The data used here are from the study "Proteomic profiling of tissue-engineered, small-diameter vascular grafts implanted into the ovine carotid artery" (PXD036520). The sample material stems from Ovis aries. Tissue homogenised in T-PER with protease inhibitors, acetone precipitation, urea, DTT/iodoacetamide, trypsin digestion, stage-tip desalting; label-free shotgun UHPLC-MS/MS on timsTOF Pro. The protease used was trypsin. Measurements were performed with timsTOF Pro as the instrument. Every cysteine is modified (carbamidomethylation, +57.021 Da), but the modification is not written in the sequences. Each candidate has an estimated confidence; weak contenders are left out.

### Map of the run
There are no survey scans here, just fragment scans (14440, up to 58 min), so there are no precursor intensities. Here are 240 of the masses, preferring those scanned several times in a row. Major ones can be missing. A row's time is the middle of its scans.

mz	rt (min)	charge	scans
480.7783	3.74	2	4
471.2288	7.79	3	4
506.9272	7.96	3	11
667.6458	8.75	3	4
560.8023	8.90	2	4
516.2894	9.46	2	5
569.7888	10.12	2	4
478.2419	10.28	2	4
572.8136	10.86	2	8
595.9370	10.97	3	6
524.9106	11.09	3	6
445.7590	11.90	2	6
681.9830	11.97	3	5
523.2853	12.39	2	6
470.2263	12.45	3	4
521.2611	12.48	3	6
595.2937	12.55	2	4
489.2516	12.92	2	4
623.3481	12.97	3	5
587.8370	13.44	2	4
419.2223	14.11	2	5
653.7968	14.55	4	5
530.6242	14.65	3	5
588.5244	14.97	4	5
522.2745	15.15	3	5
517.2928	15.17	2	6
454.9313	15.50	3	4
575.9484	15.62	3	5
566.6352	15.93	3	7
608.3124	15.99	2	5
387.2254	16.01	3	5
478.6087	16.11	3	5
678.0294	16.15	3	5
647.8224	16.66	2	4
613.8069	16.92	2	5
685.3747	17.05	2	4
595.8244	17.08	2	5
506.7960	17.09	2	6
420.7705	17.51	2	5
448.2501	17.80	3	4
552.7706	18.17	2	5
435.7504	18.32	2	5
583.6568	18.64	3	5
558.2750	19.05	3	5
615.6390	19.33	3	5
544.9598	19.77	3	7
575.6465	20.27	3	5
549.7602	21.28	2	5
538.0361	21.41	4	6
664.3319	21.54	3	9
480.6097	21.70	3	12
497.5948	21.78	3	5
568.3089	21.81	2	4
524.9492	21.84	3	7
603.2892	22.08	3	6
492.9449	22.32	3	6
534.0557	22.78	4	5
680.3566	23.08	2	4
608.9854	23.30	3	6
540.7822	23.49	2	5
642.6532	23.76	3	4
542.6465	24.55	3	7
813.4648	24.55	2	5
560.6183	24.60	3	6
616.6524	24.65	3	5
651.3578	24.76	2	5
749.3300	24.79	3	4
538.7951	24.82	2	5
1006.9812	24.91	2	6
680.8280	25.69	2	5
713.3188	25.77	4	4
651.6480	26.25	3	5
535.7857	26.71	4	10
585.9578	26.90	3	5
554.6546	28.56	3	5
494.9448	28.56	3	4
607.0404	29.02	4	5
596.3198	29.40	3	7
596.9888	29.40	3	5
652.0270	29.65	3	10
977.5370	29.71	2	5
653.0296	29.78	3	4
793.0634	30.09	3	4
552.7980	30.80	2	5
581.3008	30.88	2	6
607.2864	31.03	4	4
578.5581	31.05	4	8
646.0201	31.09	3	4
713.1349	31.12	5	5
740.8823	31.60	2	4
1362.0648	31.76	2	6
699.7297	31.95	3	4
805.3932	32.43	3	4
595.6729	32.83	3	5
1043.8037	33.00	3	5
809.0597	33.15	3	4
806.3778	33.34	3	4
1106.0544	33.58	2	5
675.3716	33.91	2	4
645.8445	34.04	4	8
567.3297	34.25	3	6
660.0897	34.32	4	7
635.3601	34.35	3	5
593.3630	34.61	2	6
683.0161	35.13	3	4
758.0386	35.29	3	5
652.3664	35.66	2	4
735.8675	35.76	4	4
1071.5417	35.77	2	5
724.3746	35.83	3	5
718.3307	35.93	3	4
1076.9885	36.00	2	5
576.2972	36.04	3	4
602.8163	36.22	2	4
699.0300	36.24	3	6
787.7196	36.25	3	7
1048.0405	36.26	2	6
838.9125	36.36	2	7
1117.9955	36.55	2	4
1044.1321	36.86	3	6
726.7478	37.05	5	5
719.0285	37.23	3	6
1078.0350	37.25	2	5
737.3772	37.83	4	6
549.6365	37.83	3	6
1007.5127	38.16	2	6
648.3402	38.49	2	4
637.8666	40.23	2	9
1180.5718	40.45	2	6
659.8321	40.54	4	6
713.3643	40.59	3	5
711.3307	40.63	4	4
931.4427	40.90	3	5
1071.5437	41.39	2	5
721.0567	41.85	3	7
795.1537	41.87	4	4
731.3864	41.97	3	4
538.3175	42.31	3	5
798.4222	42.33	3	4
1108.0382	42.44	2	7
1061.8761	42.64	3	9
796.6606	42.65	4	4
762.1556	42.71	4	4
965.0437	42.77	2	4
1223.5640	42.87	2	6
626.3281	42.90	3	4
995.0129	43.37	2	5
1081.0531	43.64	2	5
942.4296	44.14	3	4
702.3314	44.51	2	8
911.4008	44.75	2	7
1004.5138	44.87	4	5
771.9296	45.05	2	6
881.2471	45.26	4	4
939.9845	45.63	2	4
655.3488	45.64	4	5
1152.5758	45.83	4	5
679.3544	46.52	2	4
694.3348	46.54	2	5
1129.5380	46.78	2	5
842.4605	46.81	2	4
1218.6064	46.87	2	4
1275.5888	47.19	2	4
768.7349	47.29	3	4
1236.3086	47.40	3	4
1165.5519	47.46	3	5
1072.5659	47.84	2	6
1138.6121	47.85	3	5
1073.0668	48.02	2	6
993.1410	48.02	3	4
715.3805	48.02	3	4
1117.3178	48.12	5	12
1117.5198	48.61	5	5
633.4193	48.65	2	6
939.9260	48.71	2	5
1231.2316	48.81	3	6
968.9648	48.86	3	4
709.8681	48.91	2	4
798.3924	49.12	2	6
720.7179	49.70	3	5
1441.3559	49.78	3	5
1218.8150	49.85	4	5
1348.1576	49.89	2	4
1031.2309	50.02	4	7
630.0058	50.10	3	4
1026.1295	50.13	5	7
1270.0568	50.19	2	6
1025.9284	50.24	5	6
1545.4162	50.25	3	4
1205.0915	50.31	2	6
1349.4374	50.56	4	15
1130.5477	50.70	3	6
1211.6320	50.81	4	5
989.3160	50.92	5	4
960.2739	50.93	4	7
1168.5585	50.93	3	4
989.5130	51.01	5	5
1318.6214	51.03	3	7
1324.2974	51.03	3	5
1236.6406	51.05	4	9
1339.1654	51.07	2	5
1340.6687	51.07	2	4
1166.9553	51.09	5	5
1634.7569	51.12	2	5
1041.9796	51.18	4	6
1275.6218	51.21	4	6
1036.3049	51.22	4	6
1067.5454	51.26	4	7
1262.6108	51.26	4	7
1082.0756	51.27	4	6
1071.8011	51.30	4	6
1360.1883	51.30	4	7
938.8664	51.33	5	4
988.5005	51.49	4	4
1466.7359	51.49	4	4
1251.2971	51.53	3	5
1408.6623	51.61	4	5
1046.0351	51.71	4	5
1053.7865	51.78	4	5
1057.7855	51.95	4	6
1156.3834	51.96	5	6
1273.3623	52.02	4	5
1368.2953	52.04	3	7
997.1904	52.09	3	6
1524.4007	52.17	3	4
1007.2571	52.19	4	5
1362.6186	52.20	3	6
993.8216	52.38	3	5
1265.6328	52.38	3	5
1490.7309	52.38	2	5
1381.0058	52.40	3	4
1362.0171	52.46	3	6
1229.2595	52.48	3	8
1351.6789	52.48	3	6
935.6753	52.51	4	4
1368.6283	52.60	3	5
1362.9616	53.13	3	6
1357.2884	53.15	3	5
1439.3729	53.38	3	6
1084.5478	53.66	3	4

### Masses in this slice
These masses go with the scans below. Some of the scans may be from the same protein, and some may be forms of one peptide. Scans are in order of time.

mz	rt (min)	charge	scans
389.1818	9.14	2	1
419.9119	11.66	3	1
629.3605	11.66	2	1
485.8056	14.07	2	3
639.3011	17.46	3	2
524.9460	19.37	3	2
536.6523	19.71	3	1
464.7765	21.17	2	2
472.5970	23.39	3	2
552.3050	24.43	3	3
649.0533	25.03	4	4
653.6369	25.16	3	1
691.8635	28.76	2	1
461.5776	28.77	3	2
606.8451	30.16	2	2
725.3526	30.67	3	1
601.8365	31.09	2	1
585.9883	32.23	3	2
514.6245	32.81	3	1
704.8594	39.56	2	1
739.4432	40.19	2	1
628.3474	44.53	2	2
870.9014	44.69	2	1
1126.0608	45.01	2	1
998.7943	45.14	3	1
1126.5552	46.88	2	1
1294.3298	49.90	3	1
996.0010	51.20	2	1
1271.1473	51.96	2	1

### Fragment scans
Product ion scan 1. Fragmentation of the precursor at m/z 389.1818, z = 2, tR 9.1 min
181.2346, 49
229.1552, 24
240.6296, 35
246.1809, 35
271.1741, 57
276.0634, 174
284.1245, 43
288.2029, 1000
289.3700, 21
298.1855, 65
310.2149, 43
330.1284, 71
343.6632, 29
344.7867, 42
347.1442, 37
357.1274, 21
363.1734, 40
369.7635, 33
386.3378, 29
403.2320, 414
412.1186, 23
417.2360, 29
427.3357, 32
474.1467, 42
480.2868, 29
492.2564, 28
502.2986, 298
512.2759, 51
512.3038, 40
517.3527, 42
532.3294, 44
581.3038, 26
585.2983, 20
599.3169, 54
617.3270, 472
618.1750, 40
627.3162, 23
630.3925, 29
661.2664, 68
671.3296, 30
Proposed peptides:
#1 DCAQGVK (uncertain)
From: Zinc finger protein 407 (ZNF407, A0AC11EQR8), if the peptide is right
Fragment matches: 246.1809 (y2), 502.2986 (y5), 276.0634 (b2), 229.1552 (y2-NH3)

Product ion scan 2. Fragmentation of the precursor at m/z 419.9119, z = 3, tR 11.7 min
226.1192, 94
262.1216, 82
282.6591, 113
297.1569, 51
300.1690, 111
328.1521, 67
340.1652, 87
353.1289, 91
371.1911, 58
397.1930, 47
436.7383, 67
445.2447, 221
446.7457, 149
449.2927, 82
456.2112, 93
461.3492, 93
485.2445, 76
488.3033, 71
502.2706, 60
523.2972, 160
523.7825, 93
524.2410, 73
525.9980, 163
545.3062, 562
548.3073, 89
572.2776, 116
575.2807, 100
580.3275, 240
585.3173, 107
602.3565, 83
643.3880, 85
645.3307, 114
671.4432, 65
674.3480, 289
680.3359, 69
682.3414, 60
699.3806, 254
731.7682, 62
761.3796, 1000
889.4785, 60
Proposed peptides:
#1 VIGVKSEGEIAR (probable)
From: Rab GDP dissociation inhibitor (JEQ12_004295, A0A6P9FQJ0)
Fragment matches: 545.3062 (y5), 674.3480 (y6), 761.3796 (y7), 889.4785 (y8), 445.2447 (y8²⁺), 371.1911 (int. GEIA)

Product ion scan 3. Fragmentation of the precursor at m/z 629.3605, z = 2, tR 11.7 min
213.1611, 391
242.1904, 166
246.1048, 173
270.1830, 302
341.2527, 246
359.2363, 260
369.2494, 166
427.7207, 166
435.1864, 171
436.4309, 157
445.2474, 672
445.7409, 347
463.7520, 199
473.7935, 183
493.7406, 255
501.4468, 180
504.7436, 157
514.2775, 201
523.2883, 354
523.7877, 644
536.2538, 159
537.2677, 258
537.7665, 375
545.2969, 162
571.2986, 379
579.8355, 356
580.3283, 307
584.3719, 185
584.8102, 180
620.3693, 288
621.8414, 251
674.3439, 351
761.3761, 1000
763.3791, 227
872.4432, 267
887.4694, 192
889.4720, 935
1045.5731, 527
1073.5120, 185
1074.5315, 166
The same neutral mass as scan 2, at another charge and at about the same time. Shared peaks include scan 2's y5, y6, y7, y8 and y8²⁺.
Proposed peptides:
#1 VIGVKSEGEIAR (secure)
From: Rab GDP dissociation inhibitor (JEQ12_004295, A0A6P9FQJ0)
Fragment matches: 359.2363 (y3), 545.2969 (y5), 674.3439 (y6), 761.3761 (y7), 889.4720 (y8), 445.2474 (y8²⁺), 1045.5731 (y10), 523.2883 (y10²⁺), 579.8355 (y11²⁺), 213.1611 (b2), 270.1830 (b3), 369.2494 (b4), 584.3719 (b6), 872.4432 (y8-NH3), 514.2775 (y10-H2O²⁺), 242.1904 (a3), 341.2527 (a4)

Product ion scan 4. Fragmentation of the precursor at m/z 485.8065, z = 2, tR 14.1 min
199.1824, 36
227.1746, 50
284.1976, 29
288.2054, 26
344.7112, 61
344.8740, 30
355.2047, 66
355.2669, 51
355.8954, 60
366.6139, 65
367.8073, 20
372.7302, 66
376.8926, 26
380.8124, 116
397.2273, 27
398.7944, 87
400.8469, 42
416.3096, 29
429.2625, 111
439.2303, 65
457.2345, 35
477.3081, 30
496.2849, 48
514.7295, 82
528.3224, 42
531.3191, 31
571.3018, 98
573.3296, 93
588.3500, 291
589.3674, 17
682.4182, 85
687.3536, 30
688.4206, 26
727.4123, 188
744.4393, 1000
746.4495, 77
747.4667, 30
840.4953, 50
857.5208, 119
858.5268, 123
Proposed peptides:
#1 IIGVGDKIR (secure)
From: ATP synthase F1 subunit gamma (ATP5F1C, A0AC11AZD8)
Fragment matches: 288.2054 (y2), 531.3191 (y4), 588.3500 (y5), 744.4393 (y7), 857.5208 (y8), 429.2625 (y8²⁺), 227.1746 (b2), 284.1976 (b3), 727.4123 (y7-NH3), 840.4953 (y8-NH3), 199.1824 (a2), 858.5268 (y8 13C)

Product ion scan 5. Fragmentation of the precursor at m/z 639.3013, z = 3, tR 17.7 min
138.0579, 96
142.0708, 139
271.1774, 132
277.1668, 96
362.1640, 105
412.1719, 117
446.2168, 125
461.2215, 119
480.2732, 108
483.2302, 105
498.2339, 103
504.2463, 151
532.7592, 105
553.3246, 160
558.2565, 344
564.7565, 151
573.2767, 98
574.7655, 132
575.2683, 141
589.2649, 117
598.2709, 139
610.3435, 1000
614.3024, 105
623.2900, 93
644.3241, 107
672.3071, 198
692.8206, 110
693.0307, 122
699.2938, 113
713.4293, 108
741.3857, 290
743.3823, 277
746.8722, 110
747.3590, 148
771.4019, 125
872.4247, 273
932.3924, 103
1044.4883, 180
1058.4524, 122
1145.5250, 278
Proposed peptides:
#1 SGVYQHVSGEMMGGHAIR (probable)
From: Cathepsin B (CTSB, P83205)
Fragment matches: 553.3246 (y5), 277.1668 (y5²⁺), 610.3435 (y6), 741.3857 (y7), 872.4247 (y8), 1145.5250 (y11), 672.3071 (b6), 1044.4883 (b10), 271.1774 (y2-NH3), 564.7565 (y11-NH3²⁺)

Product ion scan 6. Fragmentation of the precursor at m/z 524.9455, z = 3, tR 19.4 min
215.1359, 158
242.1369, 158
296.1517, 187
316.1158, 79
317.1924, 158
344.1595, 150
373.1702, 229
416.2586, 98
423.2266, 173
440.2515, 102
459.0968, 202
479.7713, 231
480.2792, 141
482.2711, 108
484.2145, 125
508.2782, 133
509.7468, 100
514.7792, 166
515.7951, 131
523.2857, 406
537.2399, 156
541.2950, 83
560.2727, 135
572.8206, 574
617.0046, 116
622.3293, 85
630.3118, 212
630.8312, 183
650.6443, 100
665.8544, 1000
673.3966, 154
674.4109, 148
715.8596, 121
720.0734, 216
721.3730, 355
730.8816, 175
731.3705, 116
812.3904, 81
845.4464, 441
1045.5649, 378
Proposed peptides:
#1 LEADVSLGDKEVAAR (secure)
From: PDZ domain-containing protein (JEQ12_008109, A0A835ZS56)
Fragment matches: 317.1924 (y3), 416.2586 (y4), 673.3966 (y6), 845.4464 (y8), 423.2266 (y8²⁺), 479.7713 (y9²⁺), 1045.5649 (y10), 523.2857 (y10²⁺), 572.8206 (y11²⁺), 665.8544 (y13²⁺), 514.7792 (y10-NH3²⁺), 721.3730 (y14-H2O²⁺), 215.1359 (a2), 316.1158 (int. EAD), 373.1702 (int. DKE)

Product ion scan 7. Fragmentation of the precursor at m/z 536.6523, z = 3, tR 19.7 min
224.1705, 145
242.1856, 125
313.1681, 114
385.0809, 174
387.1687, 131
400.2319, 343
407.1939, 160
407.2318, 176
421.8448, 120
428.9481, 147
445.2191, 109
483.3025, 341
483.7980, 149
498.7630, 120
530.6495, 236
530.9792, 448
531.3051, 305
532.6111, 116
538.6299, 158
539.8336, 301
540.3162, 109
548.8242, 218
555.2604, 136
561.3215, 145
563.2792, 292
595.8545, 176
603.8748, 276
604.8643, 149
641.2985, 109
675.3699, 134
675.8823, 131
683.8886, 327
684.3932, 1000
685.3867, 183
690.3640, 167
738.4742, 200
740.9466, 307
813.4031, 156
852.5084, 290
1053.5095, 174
Proposed peptides:
#1 KLCGAILGGPKLPQR (secure)
From: Cathepsin B (CTSB, P83205)
Fragment matches: 400.2319 (y3), 738.4742 (y6), 852.5084 (y8), 483.3025 (y9²⁺), 539.8336 (y10²⁺), 603.8748 (y12²⁺), 683.8886 (y13²⁺), 242.1856 (b2), 407.2318 (b8²⁺), 604.8643 (b12²⁺), 675.3699 (y13-NH3²⁺), 595.8545 (b12-H2O²⁺), 530.6495 (parent-H2O³⁺), 530.9792 (parent-NH3³⁺)

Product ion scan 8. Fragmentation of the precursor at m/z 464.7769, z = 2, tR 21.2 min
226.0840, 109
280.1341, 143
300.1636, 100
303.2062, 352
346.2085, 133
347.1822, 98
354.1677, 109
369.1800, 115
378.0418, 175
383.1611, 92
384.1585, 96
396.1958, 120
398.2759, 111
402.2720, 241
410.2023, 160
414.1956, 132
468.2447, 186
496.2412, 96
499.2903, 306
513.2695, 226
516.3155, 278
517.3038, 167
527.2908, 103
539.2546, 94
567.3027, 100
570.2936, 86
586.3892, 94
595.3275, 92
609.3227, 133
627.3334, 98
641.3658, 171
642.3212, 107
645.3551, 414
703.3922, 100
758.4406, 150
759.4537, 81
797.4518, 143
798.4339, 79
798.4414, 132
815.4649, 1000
Proposed peptides:
#1 IGLENVGVK (secure)
From: Thioredoxin reductase 1, cytoplasmic (JEQ12_014746, A0A836D836)
Fragment matches: 303.2062 (y3), 402.2720 (y4), 516.3155 (y5), 645.3551 (y6), 758.4406 (y7), 815.4649 (y8), 527.2908 (b5), 499.2903 (y5-NH3), 797.4518 (y8-H2O), 798.4339 (y8-NH3), 609.3227 (b6-NH3)

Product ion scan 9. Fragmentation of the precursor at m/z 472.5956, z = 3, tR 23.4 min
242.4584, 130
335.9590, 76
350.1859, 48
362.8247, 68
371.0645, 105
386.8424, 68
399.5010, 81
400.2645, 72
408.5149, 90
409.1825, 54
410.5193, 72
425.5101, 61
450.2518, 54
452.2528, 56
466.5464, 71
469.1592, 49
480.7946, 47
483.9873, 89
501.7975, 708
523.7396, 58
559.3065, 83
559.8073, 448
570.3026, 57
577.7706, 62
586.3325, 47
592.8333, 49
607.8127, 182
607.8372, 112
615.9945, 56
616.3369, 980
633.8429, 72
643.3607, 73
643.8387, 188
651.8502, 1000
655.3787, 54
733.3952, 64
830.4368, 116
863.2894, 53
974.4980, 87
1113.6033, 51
Proposed peptides:
#1 IANDIRFLGSGPR (secure)
From: Fumarate hydratase, mitochondrial (FH, C5IWV1)
Fragment matches: 586.3325 (y6), 733.3952 (y7), 501.7975 (y9²⁺), 559.3065 (y10²⁺), 616.3369 (y11²⁺), 651.8502 (y12²⁺), 830.4368 (b7), 607.8127 (y11-NH3²⁺)

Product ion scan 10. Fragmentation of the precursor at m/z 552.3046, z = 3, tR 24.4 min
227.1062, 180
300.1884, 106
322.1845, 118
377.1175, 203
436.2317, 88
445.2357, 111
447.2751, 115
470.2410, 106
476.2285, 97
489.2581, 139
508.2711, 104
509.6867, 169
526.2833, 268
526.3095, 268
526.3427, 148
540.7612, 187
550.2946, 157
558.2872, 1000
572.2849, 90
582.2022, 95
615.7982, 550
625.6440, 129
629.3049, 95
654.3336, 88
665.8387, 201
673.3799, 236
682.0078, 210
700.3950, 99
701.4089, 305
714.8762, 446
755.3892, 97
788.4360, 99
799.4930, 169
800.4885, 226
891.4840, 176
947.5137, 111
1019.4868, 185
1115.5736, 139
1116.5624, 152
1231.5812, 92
Proposed peptides:
#1 LLVVDPETDERLQK (probable)
From: Na(+)/H(+) exchange regulatory cofactor NHE-RF (JEQ12_002418, A0A836A4A2)
Fragment matches: 788.4360 (y6), 445.2357 (y7²⁺), 1115.5736 (y9), 558.2872 (y9²⁺), 615.7982 (y10²⁺), 714.8762 (y12²⁺), 526.3427 (y4-H2O), 436.2317 (y7-H2O²⁺)

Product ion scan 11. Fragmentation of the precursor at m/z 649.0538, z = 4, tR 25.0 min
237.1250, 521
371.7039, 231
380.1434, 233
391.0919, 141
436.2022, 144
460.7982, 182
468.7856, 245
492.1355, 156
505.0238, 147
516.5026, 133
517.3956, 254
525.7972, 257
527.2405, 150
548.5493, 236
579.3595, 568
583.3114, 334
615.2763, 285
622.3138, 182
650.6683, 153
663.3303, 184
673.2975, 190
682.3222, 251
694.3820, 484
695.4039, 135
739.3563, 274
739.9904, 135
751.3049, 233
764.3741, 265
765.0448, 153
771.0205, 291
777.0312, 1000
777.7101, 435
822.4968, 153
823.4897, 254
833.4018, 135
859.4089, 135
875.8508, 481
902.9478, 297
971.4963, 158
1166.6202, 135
Proposed peptides:
#1 TYDATTHFETTCDDIKDIYKR (probable)
From: Rab GDP dissociation inhibitor (JEQ12_004295, A0A6P9FQJ0)
Fragment matches: 579.3595 (y4), 694.3820 (y5), 525.7972 (y8²⁺), 583.3114 (y9²⁺), 663.3303 (y10²⁺), 764.3741 (y12²⁺), 777.0312 (y19³⁺), 380.1434 (b3), 237.1250 (a2), 391.0919 (int. CDD), 492.1355 (int. TCDD)

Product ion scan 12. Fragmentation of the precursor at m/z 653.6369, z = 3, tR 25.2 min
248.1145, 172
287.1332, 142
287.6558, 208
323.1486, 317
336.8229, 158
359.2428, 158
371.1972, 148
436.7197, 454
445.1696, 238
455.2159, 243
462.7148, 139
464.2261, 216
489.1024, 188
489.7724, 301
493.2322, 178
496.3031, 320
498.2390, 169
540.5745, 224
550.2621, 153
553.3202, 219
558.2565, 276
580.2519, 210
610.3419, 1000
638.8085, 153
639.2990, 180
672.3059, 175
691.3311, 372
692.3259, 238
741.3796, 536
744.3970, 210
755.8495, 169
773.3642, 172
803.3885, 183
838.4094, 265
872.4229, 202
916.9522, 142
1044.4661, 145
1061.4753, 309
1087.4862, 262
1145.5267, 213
Compared with scan 5, this peptide measures about 43.01 Da heavier. The peaks in common include scan 5's y5, y6, y7, y8 and y11. Shifted by that mass: scan 5's b10 to 1087.4862.
Proposed peptides:
#1 [Carbamyl]-SGVYQHVSGEMMGGHAIR (favoured)
From: Cathepsin B (CTSB, P83205), if the peptide is right
Fragment matches: 359.2428 (y3), 496.3031 (y4), 553.3202 (y5), 610.3419 (y6), 741.3796 (y7), 371.1972 (y7²⁺), 872.4229 (y8), 436.7197 (y8²⁺), 1145.5267 (y11), 691.3311 (y13²⁺), 287.1332 (b3), 1087.4862 (b10), 323.1486 (int. GGHA)

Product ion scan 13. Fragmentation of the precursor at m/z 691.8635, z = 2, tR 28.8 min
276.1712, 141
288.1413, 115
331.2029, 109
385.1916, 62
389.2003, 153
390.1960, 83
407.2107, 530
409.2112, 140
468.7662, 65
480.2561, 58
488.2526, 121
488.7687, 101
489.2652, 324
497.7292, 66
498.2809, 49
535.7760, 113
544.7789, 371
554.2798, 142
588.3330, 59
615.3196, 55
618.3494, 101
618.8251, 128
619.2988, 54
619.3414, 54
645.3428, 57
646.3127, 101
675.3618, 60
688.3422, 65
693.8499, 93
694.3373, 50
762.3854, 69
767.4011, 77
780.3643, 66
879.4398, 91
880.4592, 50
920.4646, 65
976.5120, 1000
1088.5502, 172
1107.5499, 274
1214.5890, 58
Proposed peptides:
#1 FKMPSFGVSAPSK (secure)
From: PDZ domain-containing protein (JEQ12_008109, A0A835ZS56)
Fragment matches: 331.2029 (y3), 489.2652 (y5), 588.3330 (y6), 976.5120 (y10), 1107.5499 (y11), 554.2798 (y11²⁺), 276.1712 (b2), 407.2107 (b3), 389.2003 (b3-H2O), 488.2526 (int. PSFGV)

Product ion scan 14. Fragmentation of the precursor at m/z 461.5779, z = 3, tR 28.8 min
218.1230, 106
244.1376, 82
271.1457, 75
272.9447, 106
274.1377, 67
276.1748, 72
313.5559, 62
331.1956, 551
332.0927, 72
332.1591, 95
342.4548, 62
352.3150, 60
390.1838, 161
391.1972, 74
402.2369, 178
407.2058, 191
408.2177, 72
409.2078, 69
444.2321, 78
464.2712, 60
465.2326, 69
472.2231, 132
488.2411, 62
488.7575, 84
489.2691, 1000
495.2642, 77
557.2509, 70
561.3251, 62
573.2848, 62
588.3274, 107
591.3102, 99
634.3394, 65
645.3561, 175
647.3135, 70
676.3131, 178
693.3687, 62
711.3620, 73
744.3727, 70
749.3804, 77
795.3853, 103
Same neutral mass as scan 13, in a different charge state and at about the same time. The peaks in common include scan 13's b2, b3, y3, y5 and y6.
Proposed peptides:
#1 FKMPSFGVSAPSK (secure)
From: PDZ domain-containing protein (JEQ12_008109, A0A835ZS56)
Fragment matches: 331.1956 (y3), 402.2369 (y4), 489.2691 (y5), 588.3274 (y6), 645.3561 (y7), 488.7575 (y10²⁺), 276.1748 (b2), 407.2058 (b3), 795.3853 (b7), 390.1838 (b3-NH3), 573.2848 (b5-H2O), 332.1591 (int. PSF), 391.1972 (int. SFGV)

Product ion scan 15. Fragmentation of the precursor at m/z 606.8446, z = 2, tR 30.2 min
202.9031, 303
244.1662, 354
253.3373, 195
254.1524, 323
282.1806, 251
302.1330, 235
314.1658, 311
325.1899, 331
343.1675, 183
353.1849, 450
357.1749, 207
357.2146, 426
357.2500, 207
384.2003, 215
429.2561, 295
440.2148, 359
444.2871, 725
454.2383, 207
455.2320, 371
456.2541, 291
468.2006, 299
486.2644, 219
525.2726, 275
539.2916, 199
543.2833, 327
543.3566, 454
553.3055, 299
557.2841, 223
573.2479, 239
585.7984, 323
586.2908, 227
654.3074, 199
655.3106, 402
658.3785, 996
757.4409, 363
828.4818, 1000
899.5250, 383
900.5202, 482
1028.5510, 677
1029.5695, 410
Proposed peptides:
#1 AIEAAVDVSLPK (secure)
From: PDZ domain-containing protein (JEQ12_008109, A0A835ZS56)
Fragment matches: 244.1662 (y2), 357.2500 (y3), 444.2871 (y4), 543.3566 (y5), 658.3785 (y6), 757.4409 (y7), 828.4818 (y8), 899.5250 (y9), 1028.5510 (y10), 314.1658 (b3), 456.2541 (b5), 302.1330 (int. DVS), 357.1749 (int. AAVD)

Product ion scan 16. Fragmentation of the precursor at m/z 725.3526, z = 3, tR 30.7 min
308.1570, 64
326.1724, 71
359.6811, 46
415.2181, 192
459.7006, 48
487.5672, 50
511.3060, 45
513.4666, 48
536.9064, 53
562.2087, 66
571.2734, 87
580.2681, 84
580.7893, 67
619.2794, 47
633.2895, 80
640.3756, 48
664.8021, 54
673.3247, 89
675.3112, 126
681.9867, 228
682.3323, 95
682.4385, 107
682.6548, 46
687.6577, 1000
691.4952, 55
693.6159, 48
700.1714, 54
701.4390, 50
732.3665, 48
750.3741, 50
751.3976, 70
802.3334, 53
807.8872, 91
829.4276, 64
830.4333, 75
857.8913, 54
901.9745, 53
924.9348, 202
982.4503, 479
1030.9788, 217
Proposed peptides:
#1 LPDSFDAREQWPNCPTIK (probable)
From: Cathepsin B (CTSB, P83205)
Fragment matches: 732.3665 (y6), 829.4276 (y7), 415.2181 (y7²⁺), 750.3741 (y12²⁺), 807.8872 (y13²⁺), 924.9348 (y15²⁺), 982.4503 (y16²⁺), 1030.9788 (y17²⁺), 687.6577 (y17³⁺), 326.1724 (b3), 675.3112 (b6), 580.2681 (b10²⁺), 673.3247 (b11²⁺), 308.1570 (b3-H2O), 571.2734 (b10-H2O²⁺), 664.8021 (b11-NH3²⁺)

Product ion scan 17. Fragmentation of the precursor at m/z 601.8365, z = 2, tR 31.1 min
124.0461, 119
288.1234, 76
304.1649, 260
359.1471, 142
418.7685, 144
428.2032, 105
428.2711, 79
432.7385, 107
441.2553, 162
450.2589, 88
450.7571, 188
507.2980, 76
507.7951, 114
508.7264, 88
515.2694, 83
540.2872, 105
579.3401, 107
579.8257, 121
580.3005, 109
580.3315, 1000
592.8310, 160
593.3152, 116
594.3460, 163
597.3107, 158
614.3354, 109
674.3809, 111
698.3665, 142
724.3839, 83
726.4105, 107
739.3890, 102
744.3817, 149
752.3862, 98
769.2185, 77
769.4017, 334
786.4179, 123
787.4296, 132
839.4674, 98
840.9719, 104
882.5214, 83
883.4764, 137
Proposed peptides:
#1 [Carbamyl]-FLIATGERPR (outside chance)
From: Thioredoxin reductase 1, cytoplasmic (JEQ12_014746, A0A836D836), if the peptide is right
Fragment matches: 428.2711 (y3), 614.3354 (y5), 786.4179 (y7), 450.2589 (y8²⁺), 304.1649 (b2), 540.2872 (y4-NH3), 597.3107 (y5-NH3), 441.2553 (y8-H2O²⁺), 592.8310 (parent-H2O²⁺), 593.3152 (parent-NH3²⁺)

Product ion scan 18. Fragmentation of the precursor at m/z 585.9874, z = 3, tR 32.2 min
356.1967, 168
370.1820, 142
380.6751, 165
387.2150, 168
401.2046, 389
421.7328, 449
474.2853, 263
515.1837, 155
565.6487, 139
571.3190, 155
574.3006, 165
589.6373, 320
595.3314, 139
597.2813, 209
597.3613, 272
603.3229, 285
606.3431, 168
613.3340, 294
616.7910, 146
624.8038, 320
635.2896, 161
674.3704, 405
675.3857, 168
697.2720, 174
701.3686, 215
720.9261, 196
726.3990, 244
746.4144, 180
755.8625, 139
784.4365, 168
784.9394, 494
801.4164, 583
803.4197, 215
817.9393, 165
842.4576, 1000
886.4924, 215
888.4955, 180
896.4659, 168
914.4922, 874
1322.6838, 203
Proposed peptides:
#1 TSEVRVELPAAELDVK (probable)
From: PDZ domain-containing protein (JEQ12_008109, A0A835ZS56)
Fragment matches: 474.2853 (y4), 674.3704 (y6), 842.4576 (y8), 421.7328 (y8²⁺), 784.4365 (y14²⁺), 801.4164 (b7), 401.2046 (b7²⁺), 914.4922 (b8), 886.4924 (a8), 597.2813 (int. PAAELD)

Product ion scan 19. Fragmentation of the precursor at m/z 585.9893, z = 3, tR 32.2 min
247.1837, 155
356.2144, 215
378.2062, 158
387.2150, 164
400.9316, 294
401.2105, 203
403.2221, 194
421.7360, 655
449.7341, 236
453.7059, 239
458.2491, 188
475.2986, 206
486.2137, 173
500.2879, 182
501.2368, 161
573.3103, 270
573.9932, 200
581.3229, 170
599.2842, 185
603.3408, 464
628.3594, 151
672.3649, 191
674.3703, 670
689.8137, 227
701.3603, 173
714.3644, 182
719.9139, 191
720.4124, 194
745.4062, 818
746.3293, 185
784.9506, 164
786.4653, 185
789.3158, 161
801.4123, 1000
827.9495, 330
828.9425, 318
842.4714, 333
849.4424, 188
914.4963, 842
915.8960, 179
Same precursor as scan 18 and at about the same time. Recurring here: scan 18's b7, b7²⁺, b8, y6, y8 and y8²⁺.
Proposed peptides:
#1 TSEVRVELPAAELDVK (secure)
From: PDZ domain-containing protein (JEQ12_008109, A0A835ZS56)
Fragment matches: 603.3408 (y5), 674.3703 (y6), 745.4062 (y7), 842.4714 (y8), 421.7360 (y8²⁺), 719.9139 (y13²⁺), 827.9495 (y15²⁺), 573.3103 (b5), 672.3649 (b6), 801.4123 (b7), 401.2105 (b7²⁺), 914.4963 (b8), 720.4124 (y13²⁺ 13C)

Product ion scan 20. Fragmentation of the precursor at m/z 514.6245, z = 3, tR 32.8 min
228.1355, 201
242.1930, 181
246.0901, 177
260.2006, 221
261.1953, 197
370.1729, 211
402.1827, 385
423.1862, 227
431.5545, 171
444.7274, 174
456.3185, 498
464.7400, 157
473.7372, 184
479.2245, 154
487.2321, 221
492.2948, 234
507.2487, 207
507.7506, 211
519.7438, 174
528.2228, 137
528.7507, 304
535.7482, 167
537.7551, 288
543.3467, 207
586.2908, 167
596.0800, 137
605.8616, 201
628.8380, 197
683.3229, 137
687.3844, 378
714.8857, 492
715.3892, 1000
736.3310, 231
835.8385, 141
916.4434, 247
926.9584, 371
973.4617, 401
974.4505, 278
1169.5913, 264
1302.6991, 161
Proposed peptides:
#1 IGGMTERMPIPVIK (probable)
From: Fumarate hydratase, mitochondrial (FH, C5IWV1)
Fragment matches: 260.2006 (y2), 456.3185 (y4), 714.8857 (y13²⁺), 228.1355 (b3), 973.4617 (b9), 487.2321 (b9²⁺), 246.0901 (int. GGM)

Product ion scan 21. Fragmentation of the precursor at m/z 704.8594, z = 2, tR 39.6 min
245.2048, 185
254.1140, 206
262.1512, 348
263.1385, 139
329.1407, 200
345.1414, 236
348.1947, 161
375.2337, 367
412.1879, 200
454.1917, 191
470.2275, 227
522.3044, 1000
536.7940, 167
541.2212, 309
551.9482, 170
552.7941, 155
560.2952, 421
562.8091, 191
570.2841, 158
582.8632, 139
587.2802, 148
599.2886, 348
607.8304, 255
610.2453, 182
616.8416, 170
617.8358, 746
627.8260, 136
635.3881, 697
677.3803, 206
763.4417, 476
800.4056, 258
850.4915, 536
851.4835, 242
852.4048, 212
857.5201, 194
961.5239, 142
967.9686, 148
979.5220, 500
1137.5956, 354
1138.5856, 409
Proposed peptides:
#1 [Carbamyl]-DLGTESQIFISR (probable)
From: Rab GDP dissociation inhibitor (JEQ12_004295, A0A6P9FQJ0)
Fragment matches: 262.1512 (y2), 375.2337 (y3), 522.3044 (y4), 635.3881 (y5), 763.4417 (y6), 850.4915 (y7), 979.5220 (y8), 1137.5956 (y10), 329.1407 (b3), 961.5239 (y8-H2O), 560.2952 (y10-H2O²⁺), 616.8416 (y11-H2O²⁺), 254.1140 (b2-H2O), 412.1879 (b4-H2O), 541.2212 (b5-H2O), 345.1414 (int. ESQ), 348.1947 (int. FIS)

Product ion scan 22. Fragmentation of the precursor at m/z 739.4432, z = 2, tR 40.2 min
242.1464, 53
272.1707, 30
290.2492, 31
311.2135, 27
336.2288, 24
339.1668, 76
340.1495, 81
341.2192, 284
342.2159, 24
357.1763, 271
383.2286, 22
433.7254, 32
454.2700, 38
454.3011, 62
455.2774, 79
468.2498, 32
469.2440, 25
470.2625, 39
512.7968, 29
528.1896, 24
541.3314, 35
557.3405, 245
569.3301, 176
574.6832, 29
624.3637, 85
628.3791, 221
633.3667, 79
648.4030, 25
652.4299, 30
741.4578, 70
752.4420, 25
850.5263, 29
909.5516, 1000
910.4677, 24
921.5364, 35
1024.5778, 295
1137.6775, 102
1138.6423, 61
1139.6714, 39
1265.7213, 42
Proposed peptides:
#1 VLQLDPALAPVVSR (secure)
From: peptidylprolyl isomerase (JEQ12_011315, A0A6P3EFK4)
Fragment matches: 557.3405 (y5), 628.3791 (y6), 741.4578 (y7), 909.5516 (y9), 455.2774 (y9²⁺), 1024.5778 (y10), 512.7968 (y10²⁺), 1137.6775 (y11), 1265.7213 (y12), 633.3667 (y12²⁺), 341.2192 (b3), 454.3011 (b4), 569.3301 (b5), 921.5364 (b9), 624.3637 (y12-H2O²⁺), 541.3314 (a5), 357.1763 (int. QLD), 383.2286 (int. PVVS), 470.2625 (int. LQLD)

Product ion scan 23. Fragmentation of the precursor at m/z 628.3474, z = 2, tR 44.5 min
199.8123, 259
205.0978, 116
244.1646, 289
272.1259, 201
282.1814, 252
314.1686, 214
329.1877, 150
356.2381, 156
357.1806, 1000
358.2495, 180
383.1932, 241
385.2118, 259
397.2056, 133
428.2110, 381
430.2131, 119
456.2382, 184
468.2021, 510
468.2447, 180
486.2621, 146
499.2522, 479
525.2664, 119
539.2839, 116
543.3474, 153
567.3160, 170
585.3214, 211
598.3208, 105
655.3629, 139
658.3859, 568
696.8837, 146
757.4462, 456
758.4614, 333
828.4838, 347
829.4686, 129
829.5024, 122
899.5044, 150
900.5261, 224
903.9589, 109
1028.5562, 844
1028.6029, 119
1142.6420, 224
Against scan 15, this peptide measures about 43.01 Da heavier. Recurring here: scan 15's y2, y5, y6, y7, y8, y9 and y10. Shifted by that mass: that scan's b3 to 357.1806, b5 to 499.2522.
Proposed peptides:
#1 [Carbamyl]-AIEAAVDVSLPK (probable)
From: PDZ domain-containing protein (JEQ12_008109, A0A835ZS56)
Fragment matches: 244.1646 (y2), 543.3474 (y5), 658.3859 (y6), 757.4462 (y7), 828.4838 (y8), 899.5044 (y9), 1028.5562 (y10), 357.1806 (b3), 428.2110 (b4), 499.2522 (b5), 598.3208 (b6), 329.1877 (a3), 272.1259 (int. EAA), 314.1686 (int. IEA), 385.2118 (int. IEAA)

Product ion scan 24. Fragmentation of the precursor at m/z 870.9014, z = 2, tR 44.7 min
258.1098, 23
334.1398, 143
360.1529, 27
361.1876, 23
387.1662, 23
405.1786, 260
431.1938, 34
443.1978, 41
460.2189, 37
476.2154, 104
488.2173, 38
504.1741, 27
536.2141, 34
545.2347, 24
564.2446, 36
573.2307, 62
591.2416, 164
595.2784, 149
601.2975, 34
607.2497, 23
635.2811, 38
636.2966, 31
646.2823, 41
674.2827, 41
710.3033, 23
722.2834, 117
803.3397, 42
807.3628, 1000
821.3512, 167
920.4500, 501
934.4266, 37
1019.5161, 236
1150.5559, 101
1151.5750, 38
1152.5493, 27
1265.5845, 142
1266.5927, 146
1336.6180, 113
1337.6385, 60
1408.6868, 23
Proposed peptides:
#1 DAFAADMVLPDSFDAR (secure)
From: Cathepsin B (CTSB, P83205)
Fragment matches: 361.1876 (y3), 595.2784 (y5), 710.3033 (y6), 807.3628 (y7), 920.4500 (y8), 1019.5161 (y9), 1150.5559 (y10), 1265.5845 (y11), 1336.6180 (y12), 334.1398 (b3), 405.1786 (b4), 476.2154 (b5), 591.2416 (b6), 722.2834 (b7), 821.3512 (b8), 934.4266 (b9), 387.1662 (b4-H2O), 573.2307 (b6-H2O), 803.3397 (b8-H2O), 258.1098 (int. AAD), 1266.5927 (y11 13C)

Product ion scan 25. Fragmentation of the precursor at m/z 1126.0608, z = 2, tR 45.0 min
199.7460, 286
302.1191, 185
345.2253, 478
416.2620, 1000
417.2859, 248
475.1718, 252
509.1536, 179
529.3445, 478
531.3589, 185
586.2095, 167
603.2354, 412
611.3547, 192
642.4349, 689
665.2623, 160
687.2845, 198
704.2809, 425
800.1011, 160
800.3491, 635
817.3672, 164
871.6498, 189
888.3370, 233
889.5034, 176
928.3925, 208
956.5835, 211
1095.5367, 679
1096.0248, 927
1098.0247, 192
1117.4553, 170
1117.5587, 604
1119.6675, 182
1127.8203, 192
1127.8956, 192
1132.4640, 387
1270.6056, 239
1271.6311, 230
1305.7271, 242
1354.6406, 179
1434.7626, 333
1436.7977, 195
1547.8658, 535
Proposed peptides:
#1 STNGDQTIEGEYNTVLLAIGR (secure)
From: Thioredoxin reductase 1, cytoplasmic (JEQ12_014746, A0A836D836)
Fragment matches: 345.2253 (y3), 416.2620 (y4), 529.3445 (y5), 642.4349 (y6), 956.5835 (y9), 1119.6675 (y10), 1305.7271 (y12), 1434.7626 (y13), 1547.8658 (y14), 475.1718 (b5), 603.2354 (b6), 704.2809 (b7), 817.3672 (b8), 1132.4640 (b11), 586.2095 (b6-NH3), 800.3491 (b8-NH3), 928.3925 (b9-H2O), 1117.5587 (parent-NH3²⁺)

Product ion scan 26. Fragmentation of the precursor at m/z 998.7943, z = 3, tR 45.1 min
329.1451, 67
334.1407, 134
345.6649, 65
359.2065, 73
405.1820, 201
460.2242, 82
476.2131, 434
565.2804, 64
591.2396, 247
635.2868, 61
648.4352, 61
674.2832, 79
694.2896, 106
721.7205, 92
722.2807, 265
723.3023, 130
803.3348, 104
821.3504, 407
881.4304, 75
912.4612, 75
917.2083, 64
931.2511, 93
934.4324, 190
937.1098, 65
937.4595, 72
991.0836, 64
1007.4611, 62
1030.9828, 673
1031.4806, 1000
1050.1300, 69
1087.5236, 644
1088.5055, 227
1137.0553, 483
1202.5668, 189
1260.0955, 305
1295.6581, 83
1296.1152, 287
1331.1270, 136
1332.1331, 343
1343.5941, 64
Against scan 24, this peptide measures about 1253.57 Da heavier. Recurring here: that scan's b3, b4, b5, b6, b7, b8 and b9.
Proposed peptides:
#1 DAFAADMVLPDSFDAREQWPNCPTIK (probable)
From: Cathepsin B (CTSB, P83205)
Fragment matches: 881.4304 (y14²⁺), 1030.9828 (y17²⁺), 1087.5236 (y18²⁺), 1137.0553 (y19²⁺), 1202.5668 (y20²⁺), 1260.0955 (y21²⁺), 1331.1270 (y23²⁺), 334.1407 (b3), 405.1820 (b4), 476.2131 (b5), 591.2396 (b6), 722.2807 (b7), 821.3504 (b8), 934.4324 (b9), 1031.4806 (b10), 803.3348 (b8-H2O), 694.2896 (a7)

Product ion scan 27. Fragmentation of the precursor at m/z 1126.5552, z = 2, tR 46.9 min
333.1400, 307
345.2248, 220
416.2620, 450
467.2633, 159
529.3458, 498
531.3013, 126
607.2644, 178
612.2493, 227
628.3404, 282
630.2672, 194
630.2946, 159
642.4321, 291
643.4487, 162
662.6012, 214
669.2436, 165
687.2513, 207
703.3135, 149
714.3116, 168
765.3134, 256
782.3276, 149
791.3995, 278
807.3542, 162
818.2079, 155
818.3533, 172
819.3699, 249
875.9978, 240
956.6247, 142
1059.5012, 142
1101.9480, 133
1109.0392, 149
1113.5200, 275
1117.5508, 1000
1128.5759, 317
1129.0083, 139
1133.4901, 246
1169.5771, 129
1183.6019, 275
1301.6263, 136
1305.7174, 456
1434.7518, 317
Against scan 25, this peptide measures about 0.99 Da heavier. Shared peaks include scan 25's y3, y4, y5, y6, y12 and y13. Shifted by that mass: scan 25's b8 to 818.3533.
Proposed peptides:
#1 STN[Deamidated]GDQTIEGEYNTVLLAIGR (favoured)
From: Thioredoxin reductase 1, cytoplasmic (JEQ12_014746, A0A836D836), if the peptide is right
Fragment matches: 345.2248 (y3), 416.2620 (y4), 529.3458 (y5), 642.4321 (y6), 1305.7174 (y12), 1434.7518 (y13), 818.3533 (b8), 1117.5508 (parent-H2O²⁺)

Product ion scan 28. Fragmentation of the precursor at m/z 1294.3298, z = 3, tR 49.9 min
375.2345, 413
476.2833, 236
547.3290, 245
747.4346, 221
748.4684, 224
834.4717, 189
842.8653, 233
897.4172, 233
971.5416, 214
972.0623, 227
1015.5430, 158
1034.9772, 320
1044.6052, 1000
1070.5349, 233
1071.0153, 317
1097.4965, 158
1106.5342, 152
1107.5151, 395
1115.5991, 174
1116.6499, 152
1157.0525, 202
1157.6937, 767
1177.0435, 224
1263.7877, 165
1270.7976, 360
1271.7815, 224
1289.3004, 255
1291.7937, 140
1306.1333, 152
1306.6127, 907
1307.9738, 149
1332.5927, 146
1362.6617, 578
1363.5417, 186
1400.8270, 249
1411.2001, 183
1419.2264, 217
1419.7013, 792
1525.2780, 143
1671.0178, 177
Proposed peptides:
#1 VSQVVHSAMLDIDEEGTEGAAATGLEIIPISSLATTVR (uncertain)
From: Uncharacterized protein (LOC101111083, A0AC11BDC5), if the peptide is right
Fragment matches: 375.2345 (y3), 476.2833 (y4), 547.3290 (y5), 747.4346 (y7), 834.4717 (y8), 1044.6052 (y10), 1157.6937 (y11), 1270.7976 (y12), 1034.9772 (b20²⁺), 1306.1333 (b26²⁺), 1362.6617 (b27²⁺), 897.4172 (b17-H2O²⁺), 1097.4965 (b22-NH3²⁺)

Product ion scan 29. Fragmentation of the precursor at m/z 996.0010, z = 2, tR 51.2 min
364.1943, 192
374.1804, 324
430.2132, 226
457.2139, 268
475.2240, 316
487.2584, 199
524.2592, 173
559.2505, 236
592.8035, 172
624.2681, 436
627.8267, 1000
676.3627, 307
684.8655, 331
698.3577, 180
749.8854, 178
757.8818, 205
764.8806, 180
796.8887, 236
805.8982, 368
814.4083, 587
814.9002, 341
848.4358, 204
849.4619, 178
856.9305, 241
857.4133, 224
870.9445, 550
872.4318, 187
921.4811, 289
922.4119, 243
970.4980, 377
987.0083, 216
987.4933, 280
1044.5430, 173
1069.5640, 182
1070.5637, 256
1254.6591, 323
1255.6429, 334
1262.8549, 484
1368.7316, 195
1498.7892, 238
Proposed peptides:
#1 ALKNNSNDIVNAIMELTM (secure)
From: Uncharacterized protein (NACA, A0AC11EJM7)
Fragment matches: 364.1943 (y3), 624.2681 (y5), 857.4133 (b8), 970.4980 (b9), 1069.5640 (b10), 1254.6591 (b12), 627.8267 (b12²⁺), 1498.7892 (b14), 749.8854 (b14²⁺), 814.4083 (b15²⁺), 870.9445 (b16²⁺), 921.4811 (b17²⁺), 475.2240 (y4-H2O), 805.8982 (b15-NH3²⁺), 987.0083 (parent-H2O²⁺), 987.4933 (parent-NH3²⁺), 430.2132 (int. NAIM), 487.2584 (int. IMEL)

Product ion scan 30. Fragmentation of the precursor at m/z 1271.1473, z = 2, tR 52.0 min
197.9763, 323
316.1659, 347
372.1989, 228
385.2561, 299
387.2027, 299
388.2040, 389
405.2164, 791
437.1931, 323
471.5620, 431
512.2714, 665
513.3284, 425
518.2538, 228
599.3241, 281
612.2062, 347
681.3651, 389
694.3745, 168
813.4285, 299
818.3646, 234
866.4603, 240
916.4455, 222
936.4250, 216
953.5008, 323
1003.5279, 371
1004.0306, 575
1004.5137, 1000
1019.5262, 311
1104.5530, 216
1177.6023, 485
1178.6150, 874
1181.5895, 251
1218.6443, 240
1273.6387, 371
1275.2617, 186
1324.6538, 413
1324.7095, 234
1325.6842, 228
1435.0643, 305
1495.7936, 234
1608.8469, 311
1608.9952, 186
Proposed peptides:
#1 SVFAMPETAIGLFPDVGGGYFLPR (probable)
From: 3-hydroxyisobutyryl-CoA hydrolase (JEQ12_009425, A0A6P3E146)
Fragment matches: 385.2561 (y3), 866.4603 (y8), 1177.6023 (y11), 1324.6538 (y12), 1003.5279 (y19²⁺), 405.2164 (b4), 1104.5530 (b11), 1218.6443 (y23-H2O²⁺), 316.1659 (b3-H2O), 387.2027 (b4-H2O), 518.2538 (b5-H2O), 916.4455 (b9-H2O), 512.2714 (int. PETAI), 1004.0306 (y19²⁺ 13C)

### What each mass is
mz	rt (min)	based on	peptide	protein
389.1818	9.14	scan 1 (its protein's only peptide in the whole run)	DCAQGVK (uncertain)	ZNF407, if the peptide is right (rests on one peptide)
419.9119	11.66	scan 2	VIGVKSEGEIAR	Rab GDP dissociation inhibitor (A0A6P9FQJ0)
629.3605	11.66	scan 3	VIGVKSEGEIAR	Rab GDP dissociation inhibitor (A0A6P9FQJ0)
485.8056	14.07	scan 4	IIGVGDKIR	ATP5F1C
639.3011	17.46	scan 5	SGVYQHVSGEMMGGHAIR	CTSB
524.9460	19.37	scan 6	LEADVSLGDKEVAAR	PDZ domain-containing protein (A0A835ZS56)
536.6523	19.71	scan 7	KLCGAILGGPKLPQR	CTSB
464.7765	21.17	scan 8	IGLENVGVK	Thioredoxin reductase 1, cytoplasmic (A0A836D836)
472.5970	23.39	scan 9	IANDIRFLGSGPR	Fumarate hydratase, mitochondrial (C5IWV1)
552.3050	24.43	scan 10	LLVVDPETDERLQK	Na(+)/H(+) exchange regulatory cofactor NHE-RF (A0A836A4A2)
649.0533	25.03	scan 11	TYDATTHFETTCDDIKDIYKR	Rab GDP dissociation inhibitor (A0A6P9FQJ0)
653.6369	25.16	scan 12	[Carbamyl]-SGVYQHVSGEMMGGHAIR (uncertain)	CTSB, if the peptide is right
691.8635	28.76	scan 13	FKMPSFGVSAPSK	PDZ domain-containing protein (A0A835ZS56)
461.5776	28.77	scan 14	FKMPSFGVSAPSK	PDZ domain-containing protein (A0A835ZS56)
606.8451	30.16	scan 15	AIEAAVDVSLPK	PDZ domain-containing protein (A0A835ZS56)
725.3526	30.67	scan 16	LPDSFDAREQWPNCPTIK	CTSB
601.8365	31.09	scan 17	[Carbamyl]-FLIATGERPR (only a guess)	Thioredoxin reductase 1, cytoplasmic (A0A836D836), if the peptide is right
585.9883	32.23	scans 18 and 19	TSEVRVELPAAELDVK	PDZ domain-containing protein (A0A835ZS56)
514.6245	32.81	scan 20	IGGMTERMPIPVIK	Fumarate hydratase, mitochondrial (C5IWV1)
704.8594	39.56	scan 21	[Carbamyl]-DLGTESQIFISR	Rab GDP dissociation inhibitor (A0A6P9FQJ0)
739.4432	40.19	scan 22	VLQLDPALAPVVSR	peptidylprolyl isomerase (A0A6P3EFK4)
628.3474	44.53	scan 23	[Carbamyl]-AIEAAVDVSLPK	PDZ domain-containing protein (A0A835ZS56)
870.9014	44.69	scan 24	DAFAADMVLPDSFDAR	CTSB
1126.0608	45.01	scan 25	STNGDQTIEGEYNTVLLAIGR	Thioredoxin reductase 1, cytoplasmic (A0A836D836)
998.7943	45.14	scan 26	DAFAADMVLPDSFDAREQWPNCPTIK	CTSB
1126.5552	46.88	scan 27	STN[Deamidated]GDQTIEGEYNTVLLAIGR (uncertain)	Thioredoxin reductase 1, cytoplasmic (A0A836D836), if the peptide is right
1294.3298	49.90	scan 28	VSQVVHSAMLDIDEEGTEGAAATGLEIIPISSLATTVR (uncertain)	Uncharacterized protein (A0AC11BDC5), if the peptide is right
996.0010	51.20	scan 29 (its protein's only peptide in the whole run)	ALKNNSNDIVNAIMELTM	NACA (rests on one peptide)
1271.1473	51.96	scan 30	SVFAMPETAIGLFPDVGGGYFLPR	3-hydroxyisobutyryl-CoA hydrolase (A0A6P3E146)

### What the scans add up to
- Scans 2, 3, 11 and 21: 3 peptides of Rab GDP dissociation inhibitor (JEQ12_004295, A0A6P9FQJ0). These scans cover residues 265-276 and 391-423 of its 445 residues.
- Scans 5, 7, 16, 24 and 26: 5 peptides of Cathepsin B (CTSB, P83205). These scans cover residues 57-97 and 264-281 of its 335 residues. Scan 12 may belong here too.
- Scans 6, 13, 14, 15, 18, 19 and 23: 4 peptides of PDZ domain-containing protein (JEQ12_008109, A0A835ZS56). These scans cover residues 605-616, 632-647, 737-751 and 760-772 of its 4106 residues.
- Scans 8 and 25: 2 peptides of Thioredoxin reductase 1, cytoplasmic (JEQ12_014746, A0A836D836). These scans cover residues 690-710 and 717-725 of its 914 residues. Scans 17 and 27 may belong here too.
- Scans 9 and 20: 2 peptides of Fumarate hydratase, mitochondrial (FH, C5IWV1). These scans cover residues 81-94 and 338-350 of its 510 residues.